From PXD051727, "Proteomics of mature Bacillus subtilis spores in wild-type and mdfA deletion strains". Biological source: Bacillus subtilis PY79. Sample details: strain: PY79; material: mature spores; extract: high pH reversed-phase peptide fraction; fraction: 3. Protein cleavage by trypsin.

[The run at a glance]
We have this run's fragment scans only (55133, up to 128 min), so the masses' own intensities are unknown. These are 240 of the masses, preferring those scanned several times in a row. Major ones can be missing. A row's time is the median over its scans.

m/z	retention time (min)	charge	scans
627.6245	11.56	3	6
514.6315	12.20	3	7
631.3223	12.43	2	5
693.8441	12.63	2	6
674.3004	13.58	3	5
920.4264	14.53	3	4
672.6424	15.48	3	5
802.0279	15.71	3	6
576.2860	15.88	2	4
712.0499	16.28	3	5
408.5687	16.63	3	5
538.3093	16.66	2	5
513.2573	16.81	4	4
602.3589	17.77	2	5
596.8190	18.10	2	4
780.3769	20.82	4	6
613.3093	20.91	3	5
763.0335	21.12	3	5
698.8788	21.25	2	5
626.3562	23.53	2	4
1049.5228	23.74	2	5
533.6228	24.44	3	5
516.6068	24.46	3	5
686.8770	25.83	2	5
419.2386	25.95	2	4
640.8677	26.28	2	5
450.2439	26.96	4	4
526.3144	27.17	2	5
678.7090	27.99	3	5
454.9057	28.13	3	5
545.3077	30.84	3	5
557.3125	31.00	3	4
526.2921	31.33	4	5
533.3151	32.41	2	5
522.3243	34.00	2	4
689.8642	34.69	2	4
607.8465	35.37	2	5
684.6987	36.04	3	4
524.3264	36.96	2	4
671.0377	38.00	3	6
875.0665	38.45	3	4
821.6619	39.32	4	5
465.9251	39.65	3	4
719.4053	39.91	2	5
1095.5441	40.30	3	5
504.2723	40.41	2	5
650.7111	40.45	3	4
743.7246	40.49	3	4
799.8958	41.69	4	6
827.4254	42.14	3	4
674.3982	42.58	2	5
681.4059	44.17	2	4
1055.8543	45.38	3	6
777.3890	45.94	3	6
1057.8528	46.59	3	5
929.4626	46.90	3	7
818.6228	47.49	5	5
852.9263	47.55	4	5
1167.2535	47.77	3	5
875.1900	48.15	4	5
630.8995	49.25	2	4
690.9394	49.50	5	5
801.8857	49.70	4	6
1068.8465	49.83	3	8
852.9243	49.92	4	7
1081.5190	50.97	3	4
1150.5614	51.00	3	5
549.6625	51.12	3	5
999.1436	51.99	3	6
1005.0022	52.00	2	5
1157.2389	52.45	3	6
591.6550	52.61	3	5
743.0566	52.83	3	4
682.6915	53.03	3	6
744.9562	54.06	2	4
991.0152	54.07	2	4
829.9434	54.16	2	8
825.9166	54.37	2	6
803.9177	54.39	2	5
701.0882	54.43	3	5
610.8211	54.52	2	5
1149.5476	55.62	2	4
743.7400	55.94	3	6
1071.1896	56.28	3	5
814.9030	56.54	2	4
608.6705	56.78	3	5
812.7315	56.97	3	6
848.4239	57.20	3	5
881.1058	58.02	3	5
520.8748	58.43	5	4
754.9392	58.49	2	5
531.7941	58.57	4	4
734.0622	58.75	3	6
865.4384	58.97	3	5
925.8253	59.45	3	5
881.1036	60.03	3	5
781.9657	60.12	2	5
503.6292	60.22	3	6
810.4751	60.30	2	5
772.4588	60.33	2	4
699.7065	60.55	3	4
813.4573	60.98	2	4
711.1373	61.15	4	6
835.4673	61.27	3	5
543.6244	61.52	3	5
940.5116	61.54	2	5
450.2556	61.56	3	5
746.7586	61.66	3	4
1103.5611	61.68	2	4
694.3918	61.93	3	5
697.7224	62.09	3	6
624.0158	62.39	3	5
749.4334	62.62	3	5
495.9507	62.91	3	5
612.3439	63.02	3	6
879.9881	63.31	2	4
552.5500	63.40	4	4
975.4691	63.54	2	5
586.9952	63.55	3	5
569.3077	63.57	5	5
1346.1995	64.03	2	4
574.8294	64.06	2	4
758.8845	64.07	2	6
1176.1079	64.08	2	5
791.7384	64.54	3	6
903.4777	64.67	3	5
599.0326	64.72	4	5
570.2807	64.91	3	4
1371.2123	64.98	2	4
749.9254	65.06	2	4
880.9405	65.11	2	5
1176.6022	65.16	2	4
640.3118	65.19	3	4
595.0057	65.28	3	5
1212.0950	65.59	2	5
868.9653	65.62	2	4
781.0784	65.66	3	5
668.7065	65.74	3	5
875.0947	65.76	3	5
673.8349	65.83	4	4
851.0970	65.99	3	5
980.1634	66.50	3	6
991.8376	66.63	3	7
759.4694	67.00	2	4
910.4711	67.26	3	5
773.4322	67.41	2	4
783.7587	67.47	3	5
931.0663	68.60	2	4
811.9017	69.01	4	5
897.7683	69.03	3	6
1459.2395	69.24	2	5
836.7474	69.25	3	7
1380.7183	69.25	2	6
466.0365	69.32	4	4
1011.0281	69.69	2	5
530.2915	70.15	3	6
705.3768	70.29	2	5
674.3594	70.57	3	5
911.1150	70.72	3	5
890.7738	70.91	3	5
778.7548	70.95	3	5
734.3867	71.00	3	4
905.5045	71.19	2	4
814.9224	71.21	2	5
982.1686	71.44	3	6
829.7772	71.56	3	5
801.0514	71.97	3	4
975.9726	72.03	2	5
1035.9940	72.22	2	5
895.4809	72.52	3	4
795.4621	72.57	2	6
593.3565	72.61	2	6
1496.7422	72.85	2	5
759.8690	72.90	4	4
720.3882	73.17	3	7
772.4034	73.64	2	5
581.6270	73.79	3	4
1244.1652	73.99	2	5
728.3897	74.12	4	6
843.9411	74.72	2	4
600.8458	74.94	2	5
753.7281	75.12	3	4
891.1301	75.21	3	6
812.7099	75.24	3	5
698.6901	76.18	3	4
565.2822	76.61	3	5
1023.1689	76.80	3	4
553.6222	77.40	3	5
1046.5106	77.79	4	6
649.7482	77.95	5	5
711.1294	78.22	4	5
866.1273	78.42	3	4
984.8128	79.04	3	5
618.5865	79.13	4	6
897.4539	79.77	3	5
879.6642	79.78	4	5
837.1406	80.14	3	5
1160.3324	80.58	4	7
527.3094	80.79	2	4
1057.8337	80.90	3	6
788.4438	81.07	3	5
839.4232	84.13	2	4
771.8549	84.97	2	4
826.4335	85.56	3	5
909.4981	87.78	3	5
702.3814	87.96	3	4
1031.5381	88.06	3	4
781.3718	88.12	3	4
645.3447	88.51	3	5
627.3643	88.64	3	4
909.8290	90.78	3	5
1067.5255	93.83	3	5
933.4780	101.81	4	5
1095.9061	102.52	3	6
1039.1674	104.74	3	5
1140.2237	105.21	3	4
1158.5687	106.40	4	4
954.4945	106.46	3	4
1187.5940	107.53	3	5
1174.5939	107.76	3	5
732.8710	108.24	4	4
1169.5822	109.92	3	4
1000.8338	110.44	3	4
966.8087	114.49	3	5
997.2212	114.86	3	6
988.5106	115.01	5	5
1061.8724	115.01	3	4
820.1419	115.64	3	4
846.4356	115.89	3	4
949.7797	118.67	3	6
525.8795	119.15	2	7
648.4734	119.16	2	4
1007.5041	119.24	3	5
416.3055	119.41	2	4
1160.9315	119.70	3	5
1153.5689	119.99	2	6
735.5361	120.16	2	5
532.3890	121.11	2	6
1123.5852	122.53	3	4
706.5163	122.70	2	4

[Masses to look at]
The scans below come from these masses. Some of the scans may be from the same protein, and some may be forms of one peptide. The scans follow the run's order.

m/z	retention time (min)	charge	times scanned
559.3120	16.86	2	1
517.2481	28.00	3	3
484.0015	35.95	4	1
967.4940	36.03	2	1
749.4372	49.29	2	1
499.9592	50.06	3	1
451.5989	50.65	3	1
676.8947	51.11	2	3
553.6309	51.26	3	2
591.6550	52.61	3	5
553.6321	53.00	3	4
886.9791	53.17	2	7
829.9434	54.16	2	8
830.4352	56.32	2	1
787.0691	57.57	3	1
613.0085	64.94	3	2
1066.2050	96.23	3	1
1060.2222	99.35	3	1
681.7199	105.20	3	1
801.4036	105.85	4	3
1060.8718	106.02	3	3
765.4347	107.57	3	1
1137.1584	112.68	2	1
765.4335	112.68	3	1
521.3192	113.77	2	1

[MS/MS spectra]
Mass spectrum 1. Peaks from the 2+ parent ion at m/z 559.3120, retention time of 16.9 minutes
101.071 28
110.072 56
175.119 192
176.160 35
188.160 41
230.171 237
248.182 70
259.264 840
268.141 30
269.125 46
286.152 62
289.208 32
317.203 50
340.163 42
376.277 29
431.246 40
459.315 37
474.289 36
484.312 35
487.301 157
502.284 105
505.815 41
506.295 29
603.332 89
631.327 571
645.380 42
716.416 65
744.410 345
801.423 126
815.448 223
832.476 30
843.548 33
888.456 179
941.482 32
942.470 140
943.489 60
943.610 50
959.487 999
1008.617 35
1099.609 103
Marked peaks:
y1 +R 175.12
y4 +LAQ 487.30
y8 801.42
b1 +[TMT6plex]-S 317.20
b3 +GG 431.25
b4 +A 502.28
b5 +E 631.33
b6 +L 744.41
b7 +A 815.45
y2-NH3 286.15
a1 289.21
a4 474.29
a5 603.33
a6 716.42
Q immonium 101.07
whole tag 230.17
Suggested sequence: [TMT6plex]-SGGAELAQR (99%)

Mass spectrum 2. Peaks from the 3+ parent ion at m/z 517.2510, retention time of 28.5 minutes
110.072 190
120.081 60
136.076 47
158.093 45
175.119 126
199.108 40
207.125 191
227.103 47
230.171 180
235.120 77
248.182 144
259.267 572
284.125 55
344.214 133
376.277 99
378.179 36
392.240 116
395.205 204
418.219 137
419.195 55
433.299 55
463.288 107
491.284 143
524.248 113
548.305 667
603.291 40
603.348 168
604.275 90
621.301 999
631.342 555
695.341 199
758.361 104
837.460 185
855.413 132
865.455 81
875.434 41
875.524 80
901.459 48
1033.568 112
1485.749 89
Marked peaks:
y1 +R 175.12
y3 +GY 395.21
y4 +E 524.25
y5 +P 621.30
y6 +H 758.36
y7 +P 855.41
b1 +[TMT6plex]-N 344.21
b2 +F 491.28
b3 +G 548.31
b4 +M[Oxidation] 695.34
y1-NH3 158.09
y3-NH3 378.18
y5-H2O 603.29
y5-NH3 604.28
b4-CH4SO 631.34
b6-CH4SO 865.46
a2 463.29
int PE-CO 199.11
int PH-CO 207.13
int PE 227.10
int PH 235.12
int PEG 284.13
H immonium 110.07
F immonium 120.08
Y immonium 136.08
whole tag 230.17
Suggested sequence: [TMT6plex]-NFGM[Oxidation]PHPEGYR (99%)

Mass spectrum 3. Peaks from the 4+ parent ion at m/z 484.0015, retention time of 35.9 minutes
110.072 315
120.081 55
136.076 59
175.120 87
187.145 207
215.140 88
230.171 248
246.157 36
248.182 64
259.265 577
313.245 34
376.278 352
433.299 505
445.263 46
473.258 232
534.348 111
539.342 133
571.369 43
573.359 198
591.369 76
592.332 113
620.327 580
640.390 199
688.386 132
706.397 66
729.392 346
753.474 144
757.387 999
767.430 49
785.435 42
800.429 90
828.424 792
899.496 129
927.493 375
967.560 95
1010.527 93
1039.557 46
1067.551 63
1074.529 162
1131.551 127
Marked peaks:
y1 +K[TMT6plex] 376.28
y2 +G 433.30
y3 +T 534.35
y4 +G 591.37
b3 +[TMT6plex]-GGE 473.26
b4 +F 620.33
b5 +H 757.39
b6 +A 828.42
b7 +V 927.49
b8 +M[Oxidation] 1074.53
b9 +G 1131.55
y4-H2O 573.36
y5-NH3 688.39
y6-NH3 785.44
b8-CH4SO 1010.53
b9-CH4SO 1067.55
a3 445.26
a4 592.33
a5 729.39
a6 800.43
a7 899.50
H immonium 110.07
F immonium 120.08
whole tag 230.17
Suggested sequence: [TMT6plex]-GGEFHAVM[Oxidation]GPNGTGK[TMT6plex] (90%)

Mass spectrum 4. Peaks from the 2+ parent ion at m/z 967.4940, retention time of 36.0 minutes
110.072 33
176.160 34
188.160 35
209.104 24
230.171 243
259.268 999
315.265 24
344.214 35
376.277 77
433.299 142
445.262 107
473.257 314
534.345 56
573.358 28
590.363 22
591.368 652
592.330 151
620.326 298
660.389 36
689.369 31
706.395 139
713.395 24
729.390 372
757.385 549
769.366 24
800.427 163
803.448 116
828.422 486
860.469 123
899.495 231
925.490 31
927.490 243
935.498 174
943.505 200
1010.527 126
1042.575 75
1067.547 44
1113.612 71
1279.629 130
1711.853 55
Compared with scan 3, this peptide measures about 1.00 Da heavier. The peaks in common include scan 3's b4, b5, b6, b7, y1, y2, y3 and y4.
Marked peaks:
y1 +K[TMT6plex] 376.28
y2 +G 433.30
y3 +T 534.35
y4 +G 591.37
y5 +N[Deamidated] 706.40
y6 +P 803.45
y7 +G 860.47
b2 +[TMT6plex]-GG 344.21
b3 +E 473.26
b4 +F 620.33
b5 +H 757.39
b6 +A 828.42
b7 +V 927.49
y4-H2O 573.36
y5-NH3 689.37
y8-CH4SO 943.51
y9-CH4SO 1042.58
y10-CH4SO 1113.61
b8-CH4SO 1010.53
b9-CH4SO 1067.55
b11-CH4SO 1279.63
a3 445.26
a4 592.33
a5 729.39
a6 800.43
a7 899.50
p-CH4SO 2+ 935.50
int HA 209.10
H immonium 110.07
whole tag 230.17
Suggested sequence: [TMT6plex]-GGEFHAVM[Oxidation]GPN[Deamidated]GTGK[TMT6plex] (99%)

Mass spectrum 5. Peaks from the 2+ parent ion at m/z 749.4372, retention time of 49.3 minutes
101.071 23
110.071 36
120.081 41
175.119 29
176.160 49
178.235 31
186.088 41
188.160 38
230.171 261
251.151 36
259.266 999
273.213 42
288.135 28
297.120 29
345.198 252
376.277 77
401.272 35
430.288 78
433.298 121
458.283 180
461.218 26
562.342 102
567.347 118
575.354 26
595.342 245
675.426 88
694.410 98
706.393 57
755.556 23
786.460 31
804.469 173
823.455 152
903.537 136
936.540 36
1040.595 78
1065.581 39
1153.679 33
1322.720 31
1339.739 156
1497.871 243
Marked peaks:
y1 +K[TMT6plex] 376.28
y2 +G 433.30
y3 +E 562.34
y4 +I 675.43
y5 +E 804.47
y6 +V 903.54
y7 +H 1040.60
y8 +L 1153.68
b1 +[TMT6plex]-D 345.20
b2 +L 458.28
b3 +H 595.34
b4 +V 694.41
b5 +E 823.46
b6 +I 936.54
b7 +E 1065.58
y5-H2O 786.46
a2 430.29
a3 567.35
p 1497.87
int LH 251.15
H immonium 110.07
whole tag 230.17
Suggested sequence: [TMT6plex]-DLHVEIEGK[TMT6plex] (99%)

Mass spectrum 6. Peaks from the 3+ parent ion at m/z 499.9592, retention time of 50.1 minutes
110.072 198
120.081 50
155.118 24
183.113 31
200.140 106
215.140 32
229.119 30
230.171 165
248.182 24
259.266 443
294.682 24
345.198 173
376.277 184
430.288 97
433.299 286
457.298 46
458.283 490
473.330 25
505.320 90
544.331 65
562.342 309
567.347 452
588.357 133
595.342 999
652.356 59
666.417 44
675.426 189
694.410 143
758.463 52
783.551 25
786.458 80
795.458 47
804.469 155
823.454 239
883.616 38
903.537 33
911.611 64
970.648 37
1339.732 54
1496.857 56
Same neutral mass as scan 5, at another charge. Shared peaks include that scan's b4, b5, y1, y2, y3, y4, y5 and y6.
Marked peaks:
y1 +K[TMT6plex] 376.28
y2 +G 433.30
y3 +E 562.34
y4 +I 675.43
y5 +E 804.47
y6 +V 903.54
b1 +[TMT6plex]-D 345.20
b2 +L 458.28
b3 +H 595.34
b4 +V 694.41
b5 +E 823.45
y3-H2O 544.33
y5-H2O 786.46
a2 430.29
a3 567.35
a4 666.42
a5 795.46
int VE 229.12
H immonium 110.07
whole tag 230.17
Suggested sequence: [TMT6plex]-DLHVEIEGK[TMT6plex] (99%)

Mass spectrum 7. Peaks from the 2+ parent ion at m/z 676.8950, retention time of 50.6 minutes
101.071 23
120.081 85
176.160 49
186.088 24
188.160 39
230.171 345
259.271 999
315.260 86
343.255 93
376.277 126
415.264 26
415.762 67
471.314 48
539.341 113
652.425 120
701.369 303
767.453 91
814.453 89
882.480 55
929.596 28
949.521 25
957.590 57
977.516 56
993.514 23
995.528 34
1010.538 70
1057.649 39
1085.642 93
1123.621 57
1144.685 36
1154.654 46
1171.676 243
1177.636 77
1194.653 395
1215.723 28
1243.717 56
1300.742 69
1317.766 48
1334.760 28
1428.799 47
Marked peaks:
y1 +K[TMT6plex] 376.28
y2 +Y 539.34
y3 +I 652.43
y4 +D 767.45
y5 +D 882.48
y6 +Q 1010.54
b1 +[TMT6plex]-L 343.26
b2 +Q 471.31
b4 +DD 701.37
b5 +I 814.45
b6 +Y 977.52
y6-NH3 993.51
a1 315.26
a6 949.52
Q immonium 101.07
whole tag 230.17
Suggested sequence: [TMT6plex]-LQDDIYK[TMT6plex] (99%)

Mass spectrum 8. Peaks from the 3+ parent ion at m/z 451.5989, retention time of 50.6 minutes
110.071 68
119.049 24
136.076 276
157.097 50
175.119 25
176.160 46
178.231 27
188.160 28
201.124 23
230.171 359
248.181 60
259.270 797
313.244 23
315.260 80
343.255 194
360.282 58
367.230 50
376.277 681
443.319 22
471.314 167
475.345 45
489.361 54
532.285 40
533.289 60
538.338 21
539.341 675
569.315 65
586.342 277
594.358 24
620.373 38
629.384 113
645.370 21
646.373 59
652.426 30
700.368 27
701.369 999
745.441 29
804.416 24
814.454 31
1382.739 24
The same neutral mass as scan 7, at another charge and at about the same time. Shared peaks include scan 7's b1, b2, b4, b5, y1, y2 and y3.
Marked peaks:
y1 +K[TMT6plex] 376.28
y2 +Y 539.34
y3 +I 652.43
b1 +[TMT6plex]-L 343.26
b2 +Q 471.31
b3 +D 586.34
b4 +D 701.37
b5 +I 814.45
b3-NH3 569.32
a1 315.26
a2 443.32
Y immonium 136.08
whole tag 230.17
Suggested sequence: [TMT6plex]-LQDDIYK[TMT6plex] (99%)

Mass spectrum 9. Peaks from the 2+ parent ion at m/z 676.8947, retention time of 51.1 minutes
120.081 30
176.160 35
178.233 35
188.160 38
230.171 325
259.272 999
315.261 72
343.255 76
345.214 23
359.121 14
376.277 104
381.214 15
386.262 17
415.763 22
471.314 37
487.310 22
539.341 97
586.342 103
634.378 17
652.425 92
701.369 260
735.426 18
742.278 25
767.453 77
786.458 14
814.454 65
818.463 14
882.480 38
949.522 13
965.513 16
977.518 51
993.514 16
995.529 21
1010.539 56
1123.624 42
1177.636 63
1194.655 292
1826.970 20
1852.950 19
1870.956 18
Same neutral mass as scan 8, at another charge and at about the same time. Recurring here: that scan's b1, b2, b3, b4, b5, y1, y2 and y3.
Marked peaks:
y1 +K[TMT6plex] 376.28
y2 +Y 539.34
y3 +I 652.43
y4 +D 767.45
y5 +D 882.48
y6 +Q 1010.54
b1 +[TMT6plex]-L 343.26
b2 +Q 471.31
b3 +D 586.34
b4 +D 701.37
b5 +I 814.45
b6 +Y 977.52
y6-NH3 993.51
a1 315.26
a5 786.46
a6 949.52
int QDD 359.12
whole tag 230.17
Suggested sequence: [TMT6plex]-LQDDIYK[TMT6plex] (99%)

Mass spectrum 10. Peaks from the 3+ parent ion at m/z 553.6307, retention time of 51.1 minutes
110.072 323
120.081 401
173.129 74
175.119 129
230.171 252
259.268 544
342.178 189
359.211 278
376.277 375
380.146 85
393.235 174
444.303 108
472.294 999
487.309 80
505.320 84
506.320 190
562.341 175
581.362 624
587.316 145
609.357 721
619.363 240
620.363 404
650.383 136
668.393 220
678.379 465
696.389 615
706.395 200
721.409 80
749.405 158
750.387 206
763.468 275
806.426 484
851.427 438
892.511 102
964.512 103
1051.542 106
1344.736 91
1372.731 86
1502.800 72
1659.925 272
Marked peaks:
y1 +K[TMT6plex] 376.28
y2 +E 505.32
y3 +G 562.34
y4 +G 619.36
y5 +S 706.40
b1 +[TMT6plex]-Y 393.24
b2 +L 506.32
b3 +N 620.36
b4 +E 749.41
b5 +G 806.43
y2-H2O 487.31
a4 721.41
F immonium 120.08
whole tag 230.17
Suggested sequence: [TMT6plex]-YLNEGFSGGEK[TMT6plex] (99%)
Probably co-isolated: [TMT6plex]-ELHSITYDLPSR, charge 3, m/z 553.97; its peaks: y1 175.12, y5 587.32, b3 609.36, b4 696.39, y7 851.43, y8 964.51, y9 1051.54

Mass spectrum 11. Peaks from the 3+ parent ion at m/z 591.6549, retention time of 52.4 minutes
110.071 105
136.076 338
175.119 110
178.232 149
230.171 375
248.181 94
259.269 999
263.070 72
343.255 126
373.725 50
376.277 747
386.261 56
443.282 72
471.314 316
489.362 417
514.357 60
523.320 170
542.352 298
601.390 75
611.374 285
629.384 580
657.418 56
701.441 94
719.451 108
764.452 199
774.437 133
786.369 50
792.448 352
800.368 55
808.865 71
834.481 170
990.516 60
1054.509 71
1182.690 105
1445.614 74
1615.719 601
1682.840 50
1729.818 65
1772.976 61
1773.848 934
Marked peaks:
y1 +K[TMT6plex] 376.28
y2 +L 489.36
y4 +ET 719.45
y5 +D 834.48
b1 +[TMT6plex]-L 343.26
b2 +Q 471.31
b3 +A 542.35
b4 +S 629.38
b5 +Y 792.45
b7 +M[Oxidation]D 1054.51
y4-H2O 701.44
b4-H2O 611.37
b5-H2O 774.44
b7-CH4SO 990.52
a3 514.36
a4 601.39
a5 764.45
int M[Oxidation]D 263.07
Y immonium 136.08
whole tag 230.17
Suggested sequence: [TMT6plex]-LQASYM[Oxidation]DETLK[TMT6plex] (99%)

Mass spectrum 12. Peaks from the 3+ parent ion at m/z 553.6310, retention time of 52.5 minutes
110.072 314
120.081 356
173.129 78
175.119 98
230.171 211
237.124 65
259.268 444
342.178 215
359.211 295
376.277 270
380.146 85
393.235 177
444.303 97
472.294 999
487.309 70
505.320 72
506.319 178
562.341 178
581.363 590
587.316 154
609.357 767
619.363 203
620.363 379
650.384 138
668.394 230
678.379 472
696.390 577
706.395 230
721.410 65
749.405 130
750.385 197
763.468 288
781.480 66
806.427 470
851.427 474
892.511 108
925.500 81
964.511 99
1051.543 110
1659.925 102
Same precursor as scan 10. Shared peaks include scan 10's b3, b4, b5, y1, y2, y3, y4 and y5.
Marked peaks:
y1 +K[TMT6plex] 376.28
y2 +E 505.32
y3 +G 562.34
y4 +G 619.36
y5 +S 706.40
b1 +[TMT6plex]-Y 393.24
b2 +L 506.32
b3 +N 620.36
b4 +E 749.41
b5 +G 806.43
y2-H2O 487.31
a4 721.41
F immonium 120.08
whole tag 230.17
Suggested sequence: [TMT6plex]-YLNEGFSGGEK[TMT6plex] (99%)

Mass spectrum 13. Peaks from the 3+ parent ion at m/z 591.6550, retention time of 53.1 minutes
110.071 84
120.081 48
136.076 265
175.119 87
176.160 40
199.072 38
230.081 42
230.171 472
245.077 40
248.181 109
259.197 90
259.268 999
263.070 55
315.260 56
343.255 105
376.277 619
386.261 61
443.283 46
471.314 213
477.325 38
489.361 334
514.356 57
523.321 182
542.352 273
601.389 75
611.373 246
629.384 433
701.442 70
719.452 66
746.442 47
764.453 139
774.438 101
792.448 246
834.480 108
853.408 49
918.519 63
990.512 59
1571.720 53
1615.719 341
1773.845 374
The same precursor as scan 11. Recurring here: scan 11's b2, b3, b4, b5, y1, y2, y4 and y5.
Marked peaks:
y1 +K[TMT6plex] 376.28
y2 +L 489.36
y4 +ET 719.45
y5 +D 834.48
b1 +[TMT6plex]-L 343.26
b2 +Q 471.31
b3 +A 542.35
b4 +S 629.38
b5 +Y 792.45
y4-H2O 701.44
b4-H2O 611.37
b5-H2O 774.44
b7-CH4SO 990.51
a1 315.26
a3 514.36
a4 601.39
a5 764.45
int DE 245.08
int M[Oxidation]D 263.07
Y immonium 136.08
whole tag 230.17
Suggested sequence: [TMT6plex]-LQASYM[Oxidation]DETLK[TMT6plex] (99%)

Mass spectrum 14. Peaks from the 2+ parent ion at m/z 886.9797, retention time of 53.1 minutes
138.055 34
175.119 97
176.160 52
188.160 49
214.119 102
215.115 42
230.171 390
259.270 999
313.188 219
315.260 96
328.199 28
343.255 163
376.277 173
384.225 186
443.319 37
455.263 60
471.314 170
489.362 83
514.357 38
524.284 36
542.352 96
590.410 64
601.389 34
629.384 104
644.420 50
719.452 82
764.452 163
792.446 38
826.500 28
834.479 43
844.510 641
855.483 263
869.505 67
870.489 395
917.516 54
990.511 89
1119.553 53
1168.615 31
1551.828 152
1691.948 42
The same neutral mass as scan 13, at another charge and at about the same time. Recurring here: that scan's b2, b3, b4, b5, y1, y2, y4 and y5.
Marked peaks:
y1 +K[TMT6plex] 376.28
y2 +L 489.36
y3 +T 590.41
y4 +E 719.45
y5 +D 834.48
b1 +[TMT6plex]-L 343.26
b2 +Q 471.31
b3 +A 542.35
b4 +S 629.38
b5 +Y 792.45
y6-CH4SO 917.52
b7-CH4SO 990.51
b8-CH4SO 1119.55
a1 315.26
a2 443.32
a3 514.36
a4 601.39
a5 764.45
whole tag 230.17
Suggested sequence: [TMT6plex]-LQASYM[Oxidation]DETLK[TMT6plex] (99%)

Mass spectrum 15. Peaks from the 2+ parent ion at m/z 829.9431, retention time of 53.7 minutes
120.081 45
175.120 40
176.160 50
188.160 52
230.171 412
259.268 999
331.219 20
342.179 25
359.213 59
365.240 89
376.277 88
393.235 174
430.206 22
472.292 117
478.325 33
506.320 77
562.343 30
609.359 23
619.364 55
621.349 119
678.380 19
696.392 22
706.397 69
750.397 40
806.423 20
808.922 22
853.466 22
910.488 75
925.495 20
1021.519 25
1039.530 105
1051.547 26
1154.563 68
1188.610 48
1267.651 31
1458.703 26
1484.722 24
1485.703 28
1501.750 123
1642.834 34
Same neutral mass as scan 12, in a different charge state. The peaks in common include scan 12's b1, b2, b5, y1, y3, y4 and y5.
Marked peaks:
y1 +K[TMT6plex] 376.28
y3 +GE 562.34
y4 +G 619.36
y5 +S 706.40
y6 +F 853.47
y7 +G 910.49
y8 +E 1039.53
b1 +[TMT6plex]-Y 393.24
b2 +L 506.32
b5 +NEG 806.42
b9 1154.56
y8-H2O 1021.52
a1 365.24
a2 478.33
F immonium 120.08
whole tag 230.17
Suggested sequence: [TMT6plex]-YLNEGFSGGEK[TMT6plex] (99%)

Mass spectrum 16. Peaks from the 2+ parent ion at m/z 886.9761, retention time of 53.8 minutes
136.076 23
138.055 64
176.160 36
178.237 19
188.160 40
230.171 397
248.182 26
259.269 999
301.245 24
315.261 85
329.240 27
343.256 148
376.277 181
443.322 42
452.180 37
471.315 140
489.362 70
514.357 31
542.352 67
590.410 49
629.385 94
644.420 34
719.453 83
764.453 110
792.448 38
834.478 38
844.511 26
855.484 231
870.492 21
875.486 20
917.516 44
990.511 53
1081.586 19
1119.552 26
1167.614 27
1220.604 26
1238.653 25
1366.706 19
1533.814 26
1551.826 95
The same neutral mass as scan 11, in a different charge state. The peaks in common include scan 11's b2, b3, b4, b5, y1, y2, y4 and y5.
Marked peaks:
y1 +K[TMT6plex] 376.28
y2 +L 489.36
y3 +T 590.41
y4 +E 719.45
y5 +D 834.48
b1 +[TMT6plex]-L 343.26
b2 +Q 471.32
b3 +A 542.35
b4 +S 629.39
b5 +Y 792.45
y6-CH4SO 917.52
y8-CH4SO 1167.61
y9-CH4SO 1238.65
y10-CH4SO 1366.71
b6-CH4SO 875.49
b7-CH4SO 990.51
b8-CH4SO 1119.55
b9-CH4SO 1220.60
a1 315.26
a2 443.32
a3 514.36
a5 764.45
Y immonium 136.08
whole tag 230.17
Suggested sequence: [TMT6plex]-LQASYM[Oxidation]DETLK[TMT6plex] (99%)

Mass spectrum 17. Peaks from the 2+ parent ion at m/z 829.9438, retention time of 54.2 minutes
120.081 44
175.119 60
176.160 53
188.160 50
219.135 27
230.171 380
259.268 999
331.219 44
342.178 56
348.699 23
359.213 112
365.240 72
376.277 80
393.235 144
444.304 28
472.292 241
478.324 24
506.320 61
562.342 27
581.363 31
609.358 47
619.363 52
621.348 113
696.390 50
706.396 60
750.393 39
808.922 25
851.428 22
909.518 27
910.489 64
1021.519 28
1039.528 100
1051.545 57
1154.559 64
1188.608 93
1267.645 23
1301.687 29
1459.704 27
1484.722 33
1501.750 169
Same precursor as scan 15. Recurring here: that scan's b1, b2, y1, y3, y4, y5, y7 and y8.
Marked peaks:
y1 +K[TMT6plex] 376.28
y3 +GE 562.34
y4 +G 619.36
y5 +S 706.40
y7 +GF 910.49
y8 +E 1039.53
b1 +[TMT6plex]-Y 393.24
b2 +L 506.32
y8-H2O 1021.52
a1 365.24
a2 478.32
F immonium 120.08
whole tag 230.17
Suggested sequence: [TMT6plex]-YLNEGFSGGEK[TMT6plex] (99%)
Probably co-isolated: [TMT6plex]-ELHSITYDLPSR, charge 2, m/z 830.44; its peaks: y1 175.12, y4 472.29, b3 609.36, b4 696.39, y7 851.43, y9 1051.55, b8 1188.61, y11 1301.69

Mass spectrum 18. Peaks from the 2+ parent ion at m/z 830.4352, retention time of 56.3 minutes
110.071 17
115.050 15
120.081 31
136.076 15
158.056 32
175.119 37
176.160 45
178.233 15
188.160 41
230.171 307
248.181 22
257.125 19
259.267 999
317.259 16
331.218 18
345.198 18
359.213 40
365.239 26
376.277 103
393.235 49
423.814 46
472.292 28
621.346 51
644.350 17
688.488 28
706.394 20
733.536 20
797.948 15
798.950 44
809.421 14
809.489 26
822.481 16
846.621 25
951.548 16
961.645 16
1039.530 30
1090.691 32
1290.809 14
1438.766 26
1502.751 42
Relative to scan 17, this peptide measures about 0.98 Da heavier. The peaks in common include scan 17's b1, y1, y5 and y8.
Marked peaks:
y1 +K[TMT6plex] 376.28
y5 706.39
y8 +EGF 1039.53
b1 +[TMT6plex]-Y 393.24
b3 +LN[Deamidated] 621.35
a1 365.24
F immonium 120.08
Y immonium 136.08
whole tag 230.17
Suggested sequence: [TMT6plex]-YLN[Deamidated]EGFSGGEK[TMT6plex] (60%)

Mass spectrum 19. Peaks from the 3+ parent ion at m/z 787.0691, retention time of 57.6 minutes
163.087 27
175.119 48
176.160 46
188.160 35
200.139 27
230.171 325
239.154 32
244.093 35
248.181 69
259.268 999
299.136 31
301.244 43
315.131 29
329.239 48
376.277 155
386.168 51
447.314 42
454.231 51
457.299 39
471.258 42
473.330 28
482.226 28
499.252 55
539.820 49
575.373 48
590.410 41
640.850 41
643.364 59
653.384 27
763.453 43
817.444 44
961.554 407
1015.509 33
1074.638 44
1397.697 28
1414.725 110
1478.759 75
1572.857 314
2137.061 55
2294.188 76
Marked peaks:
y1 +R 175.12
y7 817.44
b5 2+ 539.82
b7 2+ +SD 640.85
y9-CH4SO 1015.51
b9-CH4SO 1478.76
whole tag 230.17
Suggested sequence: [TMT6plex]-K[TMT6plex]FTQDSDM[Oxidation]DLSAEIER (90%)

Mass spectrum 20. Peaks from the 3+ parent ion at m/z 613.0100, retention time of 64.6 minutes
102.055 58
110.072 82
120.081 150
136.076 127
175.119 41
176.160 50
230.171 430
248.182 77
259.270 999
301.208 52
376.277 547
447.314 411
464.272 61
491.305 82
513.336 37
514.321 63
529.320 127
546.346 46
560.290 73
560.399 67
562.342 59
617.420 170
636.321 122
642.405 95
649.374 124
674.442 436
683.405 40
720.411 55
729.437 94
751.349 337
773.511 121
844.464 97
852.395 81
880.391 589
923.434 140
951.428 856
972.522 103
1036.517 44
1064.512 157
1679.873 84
Marked peaks:
y1 +K[TMT6plex] 376.28
y2 +A 447.31
y3 +I 560.40
y4 +G 617.42
y5 +G 674.44
y6 +V 773.51
b1 +[TMT6plex]-A 301.21
b2 +Y 464.27
b4 +GD 636.32
b5 +D 751.35
b6 +E 880.39
b7 +A 951.43
b8 +I 1064.51
a6 852.40
a7 923.43
a8 1036.52
E immonium 102.06
Y immonium 136.08
whole tag 230.17
Suggested sequence: [TMT6plex]-AYGDDEAIVGGIAK[TMT6plex] (99%)

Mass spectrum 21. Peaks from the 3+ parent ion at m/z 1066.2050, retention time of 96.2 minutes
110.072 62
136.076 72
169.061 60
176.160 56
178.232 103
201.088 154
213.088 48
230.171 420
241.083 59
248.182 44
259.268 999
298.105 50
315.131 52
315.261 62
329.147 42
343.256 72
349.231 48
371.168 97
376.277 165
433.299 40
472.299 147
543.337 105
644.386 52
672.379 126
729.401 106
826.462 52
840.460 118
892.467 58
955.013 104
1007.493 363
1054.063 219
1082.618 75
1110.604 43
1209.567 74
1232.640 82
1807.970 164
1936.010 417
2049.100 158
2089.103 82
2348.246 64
Marked peaks:
b1 +[TMT6plex]-L 343.26
b2 +E 472.30
b3 +A 543.34
b4 +E 672.38
b5 +G 729.40
b6 +Y 892.47
b7 +D 1007.49
b8 +W[Oxidation] 1209.57
b10 2+ +IK[TMT6plex] 840.46
b11 +Q 1807.97
b14 2+ +ELG 1054.06
b15 2+ +I 1110.60
b17 2+ +ED 1232.64
y2-H2O 201.09
y3-H2O 329.15
b14-H2O 2089.10
a1 315.26
a4 644.39
int GQE 315.13
Y immonium 136.08
whole tag 230.17
Suggested sequence: [TMT6plex]-LEAEGYDW[Oxidation]IK[TMT6plex]QELGIEDETVGQEA (90%)

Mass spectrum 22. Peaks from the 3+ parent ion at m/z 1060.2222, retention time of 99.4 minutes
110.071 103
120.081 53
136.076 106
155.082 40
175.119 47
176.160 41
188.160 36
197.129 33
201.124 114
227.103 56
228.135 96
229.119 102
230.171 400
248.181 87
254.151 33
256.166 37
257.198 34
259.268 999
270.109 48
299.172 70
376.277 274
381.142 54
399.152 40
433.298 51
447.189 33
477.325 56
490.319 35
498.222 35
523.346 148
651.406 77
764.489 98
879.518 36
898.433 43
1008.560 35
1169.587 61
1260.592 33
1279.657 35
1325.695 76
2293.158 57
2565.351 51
Marked peaks: -
Suggested sequence: unknown

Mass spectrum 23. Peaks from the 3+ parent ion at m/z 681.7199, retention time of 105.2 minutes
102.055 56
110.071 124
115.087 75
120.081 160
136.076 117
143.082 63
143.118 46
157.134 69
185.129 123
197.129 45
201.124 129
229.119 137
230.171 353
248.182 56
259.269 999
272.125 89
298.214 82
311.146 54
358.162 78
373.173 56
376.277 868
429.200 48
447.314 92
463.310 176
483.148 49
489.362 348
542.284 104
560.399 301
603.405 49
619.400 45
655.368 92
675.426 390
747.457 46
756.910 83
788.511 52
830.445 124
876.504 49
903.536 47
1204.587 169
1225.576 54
Marked peaks:
y1 +K[TMT6plex] 376.28
y2 +L 489.36
y3 +A 560.40
y4 +D 675.43
y5 +I 788.51
y6 +D 903.54
b2 +IA 185.13
b3 +I 298.21
b6 +LDE 655.37
a2 157.13
int LDE 358.16
int IDSG 373.17
E immonium 102.06
whole tag 230.17
Suggested sequence: IAILDEIDSGLDIDALK[TMT6plex] (99%)

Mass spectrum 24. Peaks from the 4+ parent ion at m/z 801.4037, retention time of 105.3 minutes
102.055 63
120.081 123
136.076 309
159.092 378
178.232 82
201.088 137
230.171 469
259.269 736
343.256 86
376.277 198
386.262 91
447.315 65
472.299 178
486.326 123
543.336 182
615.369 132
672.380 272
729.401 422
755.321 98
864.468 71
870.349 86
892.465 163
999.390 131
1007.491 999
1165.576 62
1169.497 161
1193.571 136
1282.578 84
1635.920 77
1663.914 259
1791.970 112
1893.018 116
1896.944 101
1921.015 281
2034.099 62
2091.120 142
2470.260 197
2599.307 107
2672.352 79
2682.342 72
Compared with scan 21, this peptide measures about 5.99 Da heavier. The peaks in common include that scan's b1, b2, b3, b4, b5, b6 and b7.
Marked peaks:
y7 755.32
y8 +D 870.35
y9 +E 999.39
y11 +GI 1169.50
y12 +L 1282.58
y15 +K[TMT6plex]QE 1896.94
b1 +[TMT6plex]-L 343.26
b2 +E 472.30
b3 +A 543.34
b4 +E 672.38
b5 +G 729.40
b6 +Y 892.47
b7 +D 1007.49
b8 +W 1193.57
b10 +IK[TMT6plex] 1663.91
b11 +Q 1791.97
b12 +E 1921.02
b13 +L 2034.10
b14 +G 2091.12
a6 864.47
a8 1165.58
a10 1635.92
a12 1893.02
int EA 201.09
int K[TMT6plex]Q 486.33
int K[TMT6plex]QE 615.37
E immonium 102.06
Y immonium 136.08
W immonium 159.09
whole tag 230.17
Suggested sequence: [TMT6plex]-LEAEGYDWIK[TMT6plex]QELGIEDETVGQEA + a sodium ion in place of a proton (+21.982 Da) (site open) (90%)

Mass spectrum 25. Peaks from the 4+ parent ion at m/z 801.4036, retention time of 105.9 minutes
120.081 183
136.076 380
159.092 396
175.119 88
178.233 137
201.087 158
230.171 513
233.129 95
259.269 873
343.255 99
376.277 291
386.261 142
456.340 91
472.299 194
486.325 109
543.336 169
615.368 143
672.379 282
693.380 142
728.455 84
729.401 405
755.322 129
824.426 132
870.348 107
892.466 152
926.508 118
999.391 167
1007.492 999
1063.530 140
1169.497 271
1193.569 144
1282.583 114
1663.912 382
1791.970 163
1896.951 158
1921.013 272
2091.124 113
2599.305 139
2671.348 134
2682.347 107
The same precursor as scan 24. Recurring here: that scan's b12, b14, y7, y8, y9, y11, y12 and y15.
Marked peaks:
y7 755.32
y8 +D 870.35
y9 +E 999.39
y11 +GI 1169.50
y12 +L 1282.58
y15 +K[TMT6plex]QE 1896.95
b1 +[TMT6plex]-L 343.26
b2 +E 472.30
b3 +A 543.34
b4 +E 672.38
b5 +G 729.40
b6 +Y 892.47
b7 +D 1007.49
b8 +W 1193.57
b10 +IK[TMT6plex] 1663.91
b11 +Q 1791.97
b12 +E 1921.01
b14 +LG 2091.12
int EA 201.09
int K[TMT6plex]Q 486.33
int K[TMT6plex]QE 615.37
int IK[TMT6plex]QE 728.46
Y immonium 136.08
W immonium 159.09
whole tag 230.17
Suggested sequence: [TMT6plex]-LEAEGYDWIK[TMT6plex]QELGIEDETVGQEA and a sodium ion in place of a proton (+21.982 Da), position not fixed by the fragments (90%)

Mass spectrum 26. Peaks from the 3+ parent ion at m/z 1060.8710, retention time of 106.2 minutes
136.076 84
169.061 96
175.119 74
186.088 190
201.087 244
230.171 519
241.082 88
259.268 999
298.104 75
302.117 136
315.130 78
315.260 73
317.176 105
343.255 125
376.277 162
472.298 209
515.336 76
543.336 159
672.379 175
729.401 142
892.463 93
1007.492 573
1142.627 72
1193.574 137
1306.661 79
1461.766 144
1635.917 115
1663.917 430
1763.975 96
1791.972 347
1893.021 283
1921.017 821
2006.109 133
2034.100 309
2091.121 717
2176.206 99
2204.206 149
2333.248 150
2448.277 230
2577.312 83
Relative to scan 21, this peptide measures about 16.00 Da lighter. The peaks in common include that scan's b1, b2, b3, b4, b5, b6 and b7. Shifted by that mass: scan 21's b8 to 1193.57, b11 to 1791.97.
Marked peaks:
b1 +[TMT6plex]-L 343.26
b2 +E 472.30
b3 +A 543.34
b4 +E 672.38
b5 +G 729.40
b6 +Y 892.46
b7 +D 1007.49
b8 +W 1193.57
b9 +I 1306.66
b10 +K[TMT6plex] 1663.92
b11 +Q 1791.97
b12 +E 1921.02
b13 +L 2034.10
b14 +G 2091.12
b15 +I 2204.21
b16 +E 2333.25
b17 +D 2448.28
b18 +E 2577.31
y2-H2O 201.09
a1 315.26
a3 515.34
a10 1635.92
a11 1763.98
a12 1893.02
a13 2006.11
a15 2176.21
int GQ 186.09
int GQE 315.13
Y immonium 136.08
whole tag 230.17
Suggested sequence: [TMT6plex]-LEAEGYDWIK[TMT6plex]QELGIEDETVGQEA (99%)

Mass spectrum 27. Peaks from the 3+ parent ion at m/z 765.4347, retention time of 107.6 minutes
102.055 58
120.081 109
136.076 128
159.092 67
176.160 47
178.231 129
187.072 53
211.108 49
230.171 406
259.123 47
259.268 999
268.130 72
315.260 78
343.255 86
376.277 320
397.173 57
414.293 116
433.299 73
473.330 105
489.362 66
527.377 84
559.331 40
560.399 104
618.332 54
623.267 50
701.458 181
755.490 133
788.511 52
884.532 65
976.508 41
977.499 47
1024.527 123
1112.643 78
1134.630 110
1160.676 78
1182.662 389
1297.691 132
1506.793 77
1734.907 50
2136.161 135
Compared with scan 23, this peptide measures about 251.14 Da heavier. Shared peaks include that scan's y1, y2, y3 and y5.
Marked peaks:
y1 +K[TMT6plex] 376.28
y2 +L 489.36
y3 +A 560.40
y5 +ID 788.51
y9 1182.66
y10 +D 1297.69
b1 +[TMT6plex]-I 343.26
b2 +A 414.29
b3 +I 527.38
b5 +LD 755.49
b6 +E 884.53
b8 +ID 1112.64
b12 1506.79
b14 +ID 1734.91
a1 315.26
E immonium 102.06
whole tag 230.17
Suggested sequence: [TMT6plex]-IAILDEIDSGLDIDALK[TMT6plex] with a sodium ion in place of a proton (+21.982 Da) (unlocalised) (90%)

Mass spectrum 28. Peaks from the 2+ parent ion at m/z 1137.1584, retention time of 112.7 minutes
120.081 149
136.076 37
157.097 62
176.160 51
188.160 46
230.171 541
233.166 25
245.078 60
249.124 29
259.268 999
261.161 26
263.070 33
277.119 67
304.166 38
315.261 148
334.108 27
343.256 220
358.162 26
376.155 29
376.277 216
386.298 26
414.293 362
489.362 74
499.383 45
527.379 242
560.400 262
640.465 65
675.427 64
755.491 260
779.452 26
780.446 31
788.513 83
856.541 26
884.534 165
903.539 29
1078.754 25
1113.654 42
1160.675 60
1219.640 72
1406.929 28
Marked peaks:
y1 +K[TMT6plex] 376.28
y2 +L 489.36
y3 +A 560.40
y4 +D 675.43
y5 +I 788.51
y6 +D 903.54
y9 +SGL 1160.68
b1 +[TMT6plex]-I 343.26
b2 +A 414.29
b3 +I 527.38
b4 +L 640.47
b5 +D 755.49
b6 +E 884.53
a1 315.26
a2 386.30
a3 499.38
a6 856.54
int DE 245.08
int LDE 358.16
whole tag 230.17
Suggested sequence: [TMT6plex]-IAILDEIDSGLDIDALK[TMT6plex] as its M+1 isotope (99%)

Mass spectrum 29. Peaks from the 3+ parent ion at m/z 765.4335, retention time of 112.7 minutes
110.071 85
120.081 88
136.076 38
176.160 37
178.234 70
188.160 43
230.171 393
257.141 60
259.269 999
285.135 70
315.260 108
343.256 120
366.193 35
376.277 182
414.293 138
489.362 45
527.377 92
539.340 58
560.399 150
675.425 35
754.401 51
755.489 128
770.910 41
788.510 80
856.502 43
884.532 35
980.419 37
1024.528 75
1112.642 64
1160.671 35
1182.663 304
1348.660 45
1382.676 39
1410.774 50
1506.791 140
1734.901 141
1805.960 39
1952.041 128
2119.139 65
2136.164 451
The same precursor as scan 27, but 5 min later. A modification may sit on another residue here, which would move the fragments between the two sites. Shared peaks include scan 27's b5, b6, b12, b14, y1, y2, y3 and y5.
Marked peaks:
y1 +K[TMT6plex] 376.28
y2 +L 489.36
y3 +A 560.40
y4 +D 675.43
y5 +I 788.51
y9 1160.67
y11 +ID[Cation:Na] 1410.77
y16 1952.04
b1 +[TMT6plex]-I 343.26
b2 +A 414.29
b3 +I 527.38
b5 +LD 755.49
b6 +E 884.53
b12 1506.79
b14 +ID 1734.90
a1 315.26
whole tag 230.17
Suggested sequence: [TMT6plex]-IAILDEIDSGLDIDALK[TMT6plex] + a sodium ion in place of a proton (+21.982 Da) (site open) (90%)

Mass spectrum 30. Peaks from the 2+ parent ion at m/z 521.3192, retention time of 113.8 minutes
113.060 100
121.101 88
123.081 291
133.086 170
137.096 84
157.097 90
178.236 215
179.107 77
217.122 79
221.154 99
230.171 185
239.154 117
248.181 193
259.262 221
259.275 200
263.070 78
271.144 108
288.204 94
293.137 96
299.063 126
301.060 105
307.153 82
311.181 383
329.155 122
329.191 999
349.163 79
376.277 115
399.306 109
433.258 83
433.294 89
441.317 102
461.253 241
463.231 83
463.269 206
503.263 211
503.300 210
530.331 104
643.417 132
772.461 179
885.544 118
Marked peaks: -
Suggested sequence: no confident match

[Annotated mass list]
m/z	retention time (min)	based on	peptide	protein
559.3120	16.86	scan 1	[TMT6plex]-SGGAELAQR	sufC
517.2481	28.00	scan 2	[TMT6plex]-NFGM[Oxidation]PHPEGYR	accA
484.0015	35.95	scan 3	[TMT6plex]-GGEFHAVM[Oxidation]GPNGTGK[TMT6plex]	sufC
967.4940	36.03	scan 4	[TMT6plex]-GGEFHAVM[Oxidation]GPN[Deamidated]GTGK[TMT6plex]	sufC
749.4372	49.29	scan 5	[TMT6plex]-DLHVEIEGK[TMT6plex]	sufC
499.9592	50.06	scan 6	[TMT6plex]-DLHVEIEGK[TMT6plex]	sufC
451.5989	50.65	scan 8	[TMT6plex]-LQDDIYK[TMT6plex]	accA
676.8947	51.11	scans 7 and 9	[TMT6plex]-LQDDIYK[TMT6plex]	accA
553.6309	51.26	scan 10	[TMT6plex]-YLNEGFSGGEK[TMT6plex]	sufC
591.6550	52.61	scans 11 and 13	[TMT6plex]-LQASYM[Oxidation]DETLK[TMT6plex]	accA
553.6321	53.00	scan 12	[TMT6plex]-YLNEGFSGGEK[TMT6plex]	sufC
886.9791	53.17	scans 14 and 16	[TMT6plex]-LQASYM[Oxidation]DETLK[TMT6plex]	accA
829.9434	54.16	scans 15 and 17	[TMT6plex]-YLNEGFSGGEK[TMT6plex]	sufC
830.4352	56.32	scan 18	[TMT6plex]-YLN[Deamidated]EGFSGGEK[TMT6plex] (uncertain)	sufC, if the peptide is right
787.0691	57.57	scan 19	[TMT6plex]-K[TMT6plex]FTQDSDM[Oxidation]DLSAEIER	accA
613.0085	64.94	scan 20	[TMT6plex]-AYGDDEAIVGGIAK[TMT6plex]	accA
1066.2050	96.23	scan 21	[TMT6plex]-LEAEGYDW[Oxidation]IK[TMT6plex]QELGIEDETVGQEA	sufC
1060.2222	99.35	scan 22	unlabelled	-
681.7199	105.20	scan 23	IAILDEIDSGLDIDALK[TMT6plex]	sufC
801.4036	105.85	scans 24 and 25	[TMT6plex]-LEAEGYDWIK[TMT6plex]QELGIEDETVGQEA, carrying a sodium ion in place of a proton (+21.982 Da) at an undetermined site	sufC
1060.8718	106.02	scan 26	[TMT6plex]-LEAEGYDWIK[TMT6plex]QELGIEDETVGQEA	sufC
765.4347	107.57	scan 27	[TMT6plex]-IAILDEIDSGLDIDALK[TMT6plex], carrying a sodium ion in place of a proton (+21.982 Da) at an undetermined site	sufC
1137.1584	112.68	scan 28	[TMT6plex]-IAILDEIDSGLDIDALK[TMT6plex] as its M+1 isotope	sufC
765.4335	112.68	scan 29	[TMT6plex]-IAILDEIDSGLDIDALK[TMT6plex] with a sodium ion in place of a proton (+21.982 Da); the site is not settled	sufC
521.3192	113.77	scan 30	unlabelled	-

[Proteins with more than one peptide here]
- Scans 1, 3, 4, 5, 6, 10, 12, 15, 17, 21, 23, 24, 25, 26, 27, 28 and 29: 6 peptides of Vegetative protein 296 (sufC, P80866). These scans cover residues 10-18, 30-44, 143-153, 168-184 and 229-261 of its 261 residues. Scan 18 may belong here too.
- Scans 2, 7, 8, 9, 11, 13, 14, 16, 19 and 20: 5 peptides of Acetyl-coenzyme A carboxylase carboxyl transferase subunit alpha (accA, O34847). These scans cover residues 23-38, 46-52, 90-103, 127-137 and 277-287 of its 325 residues.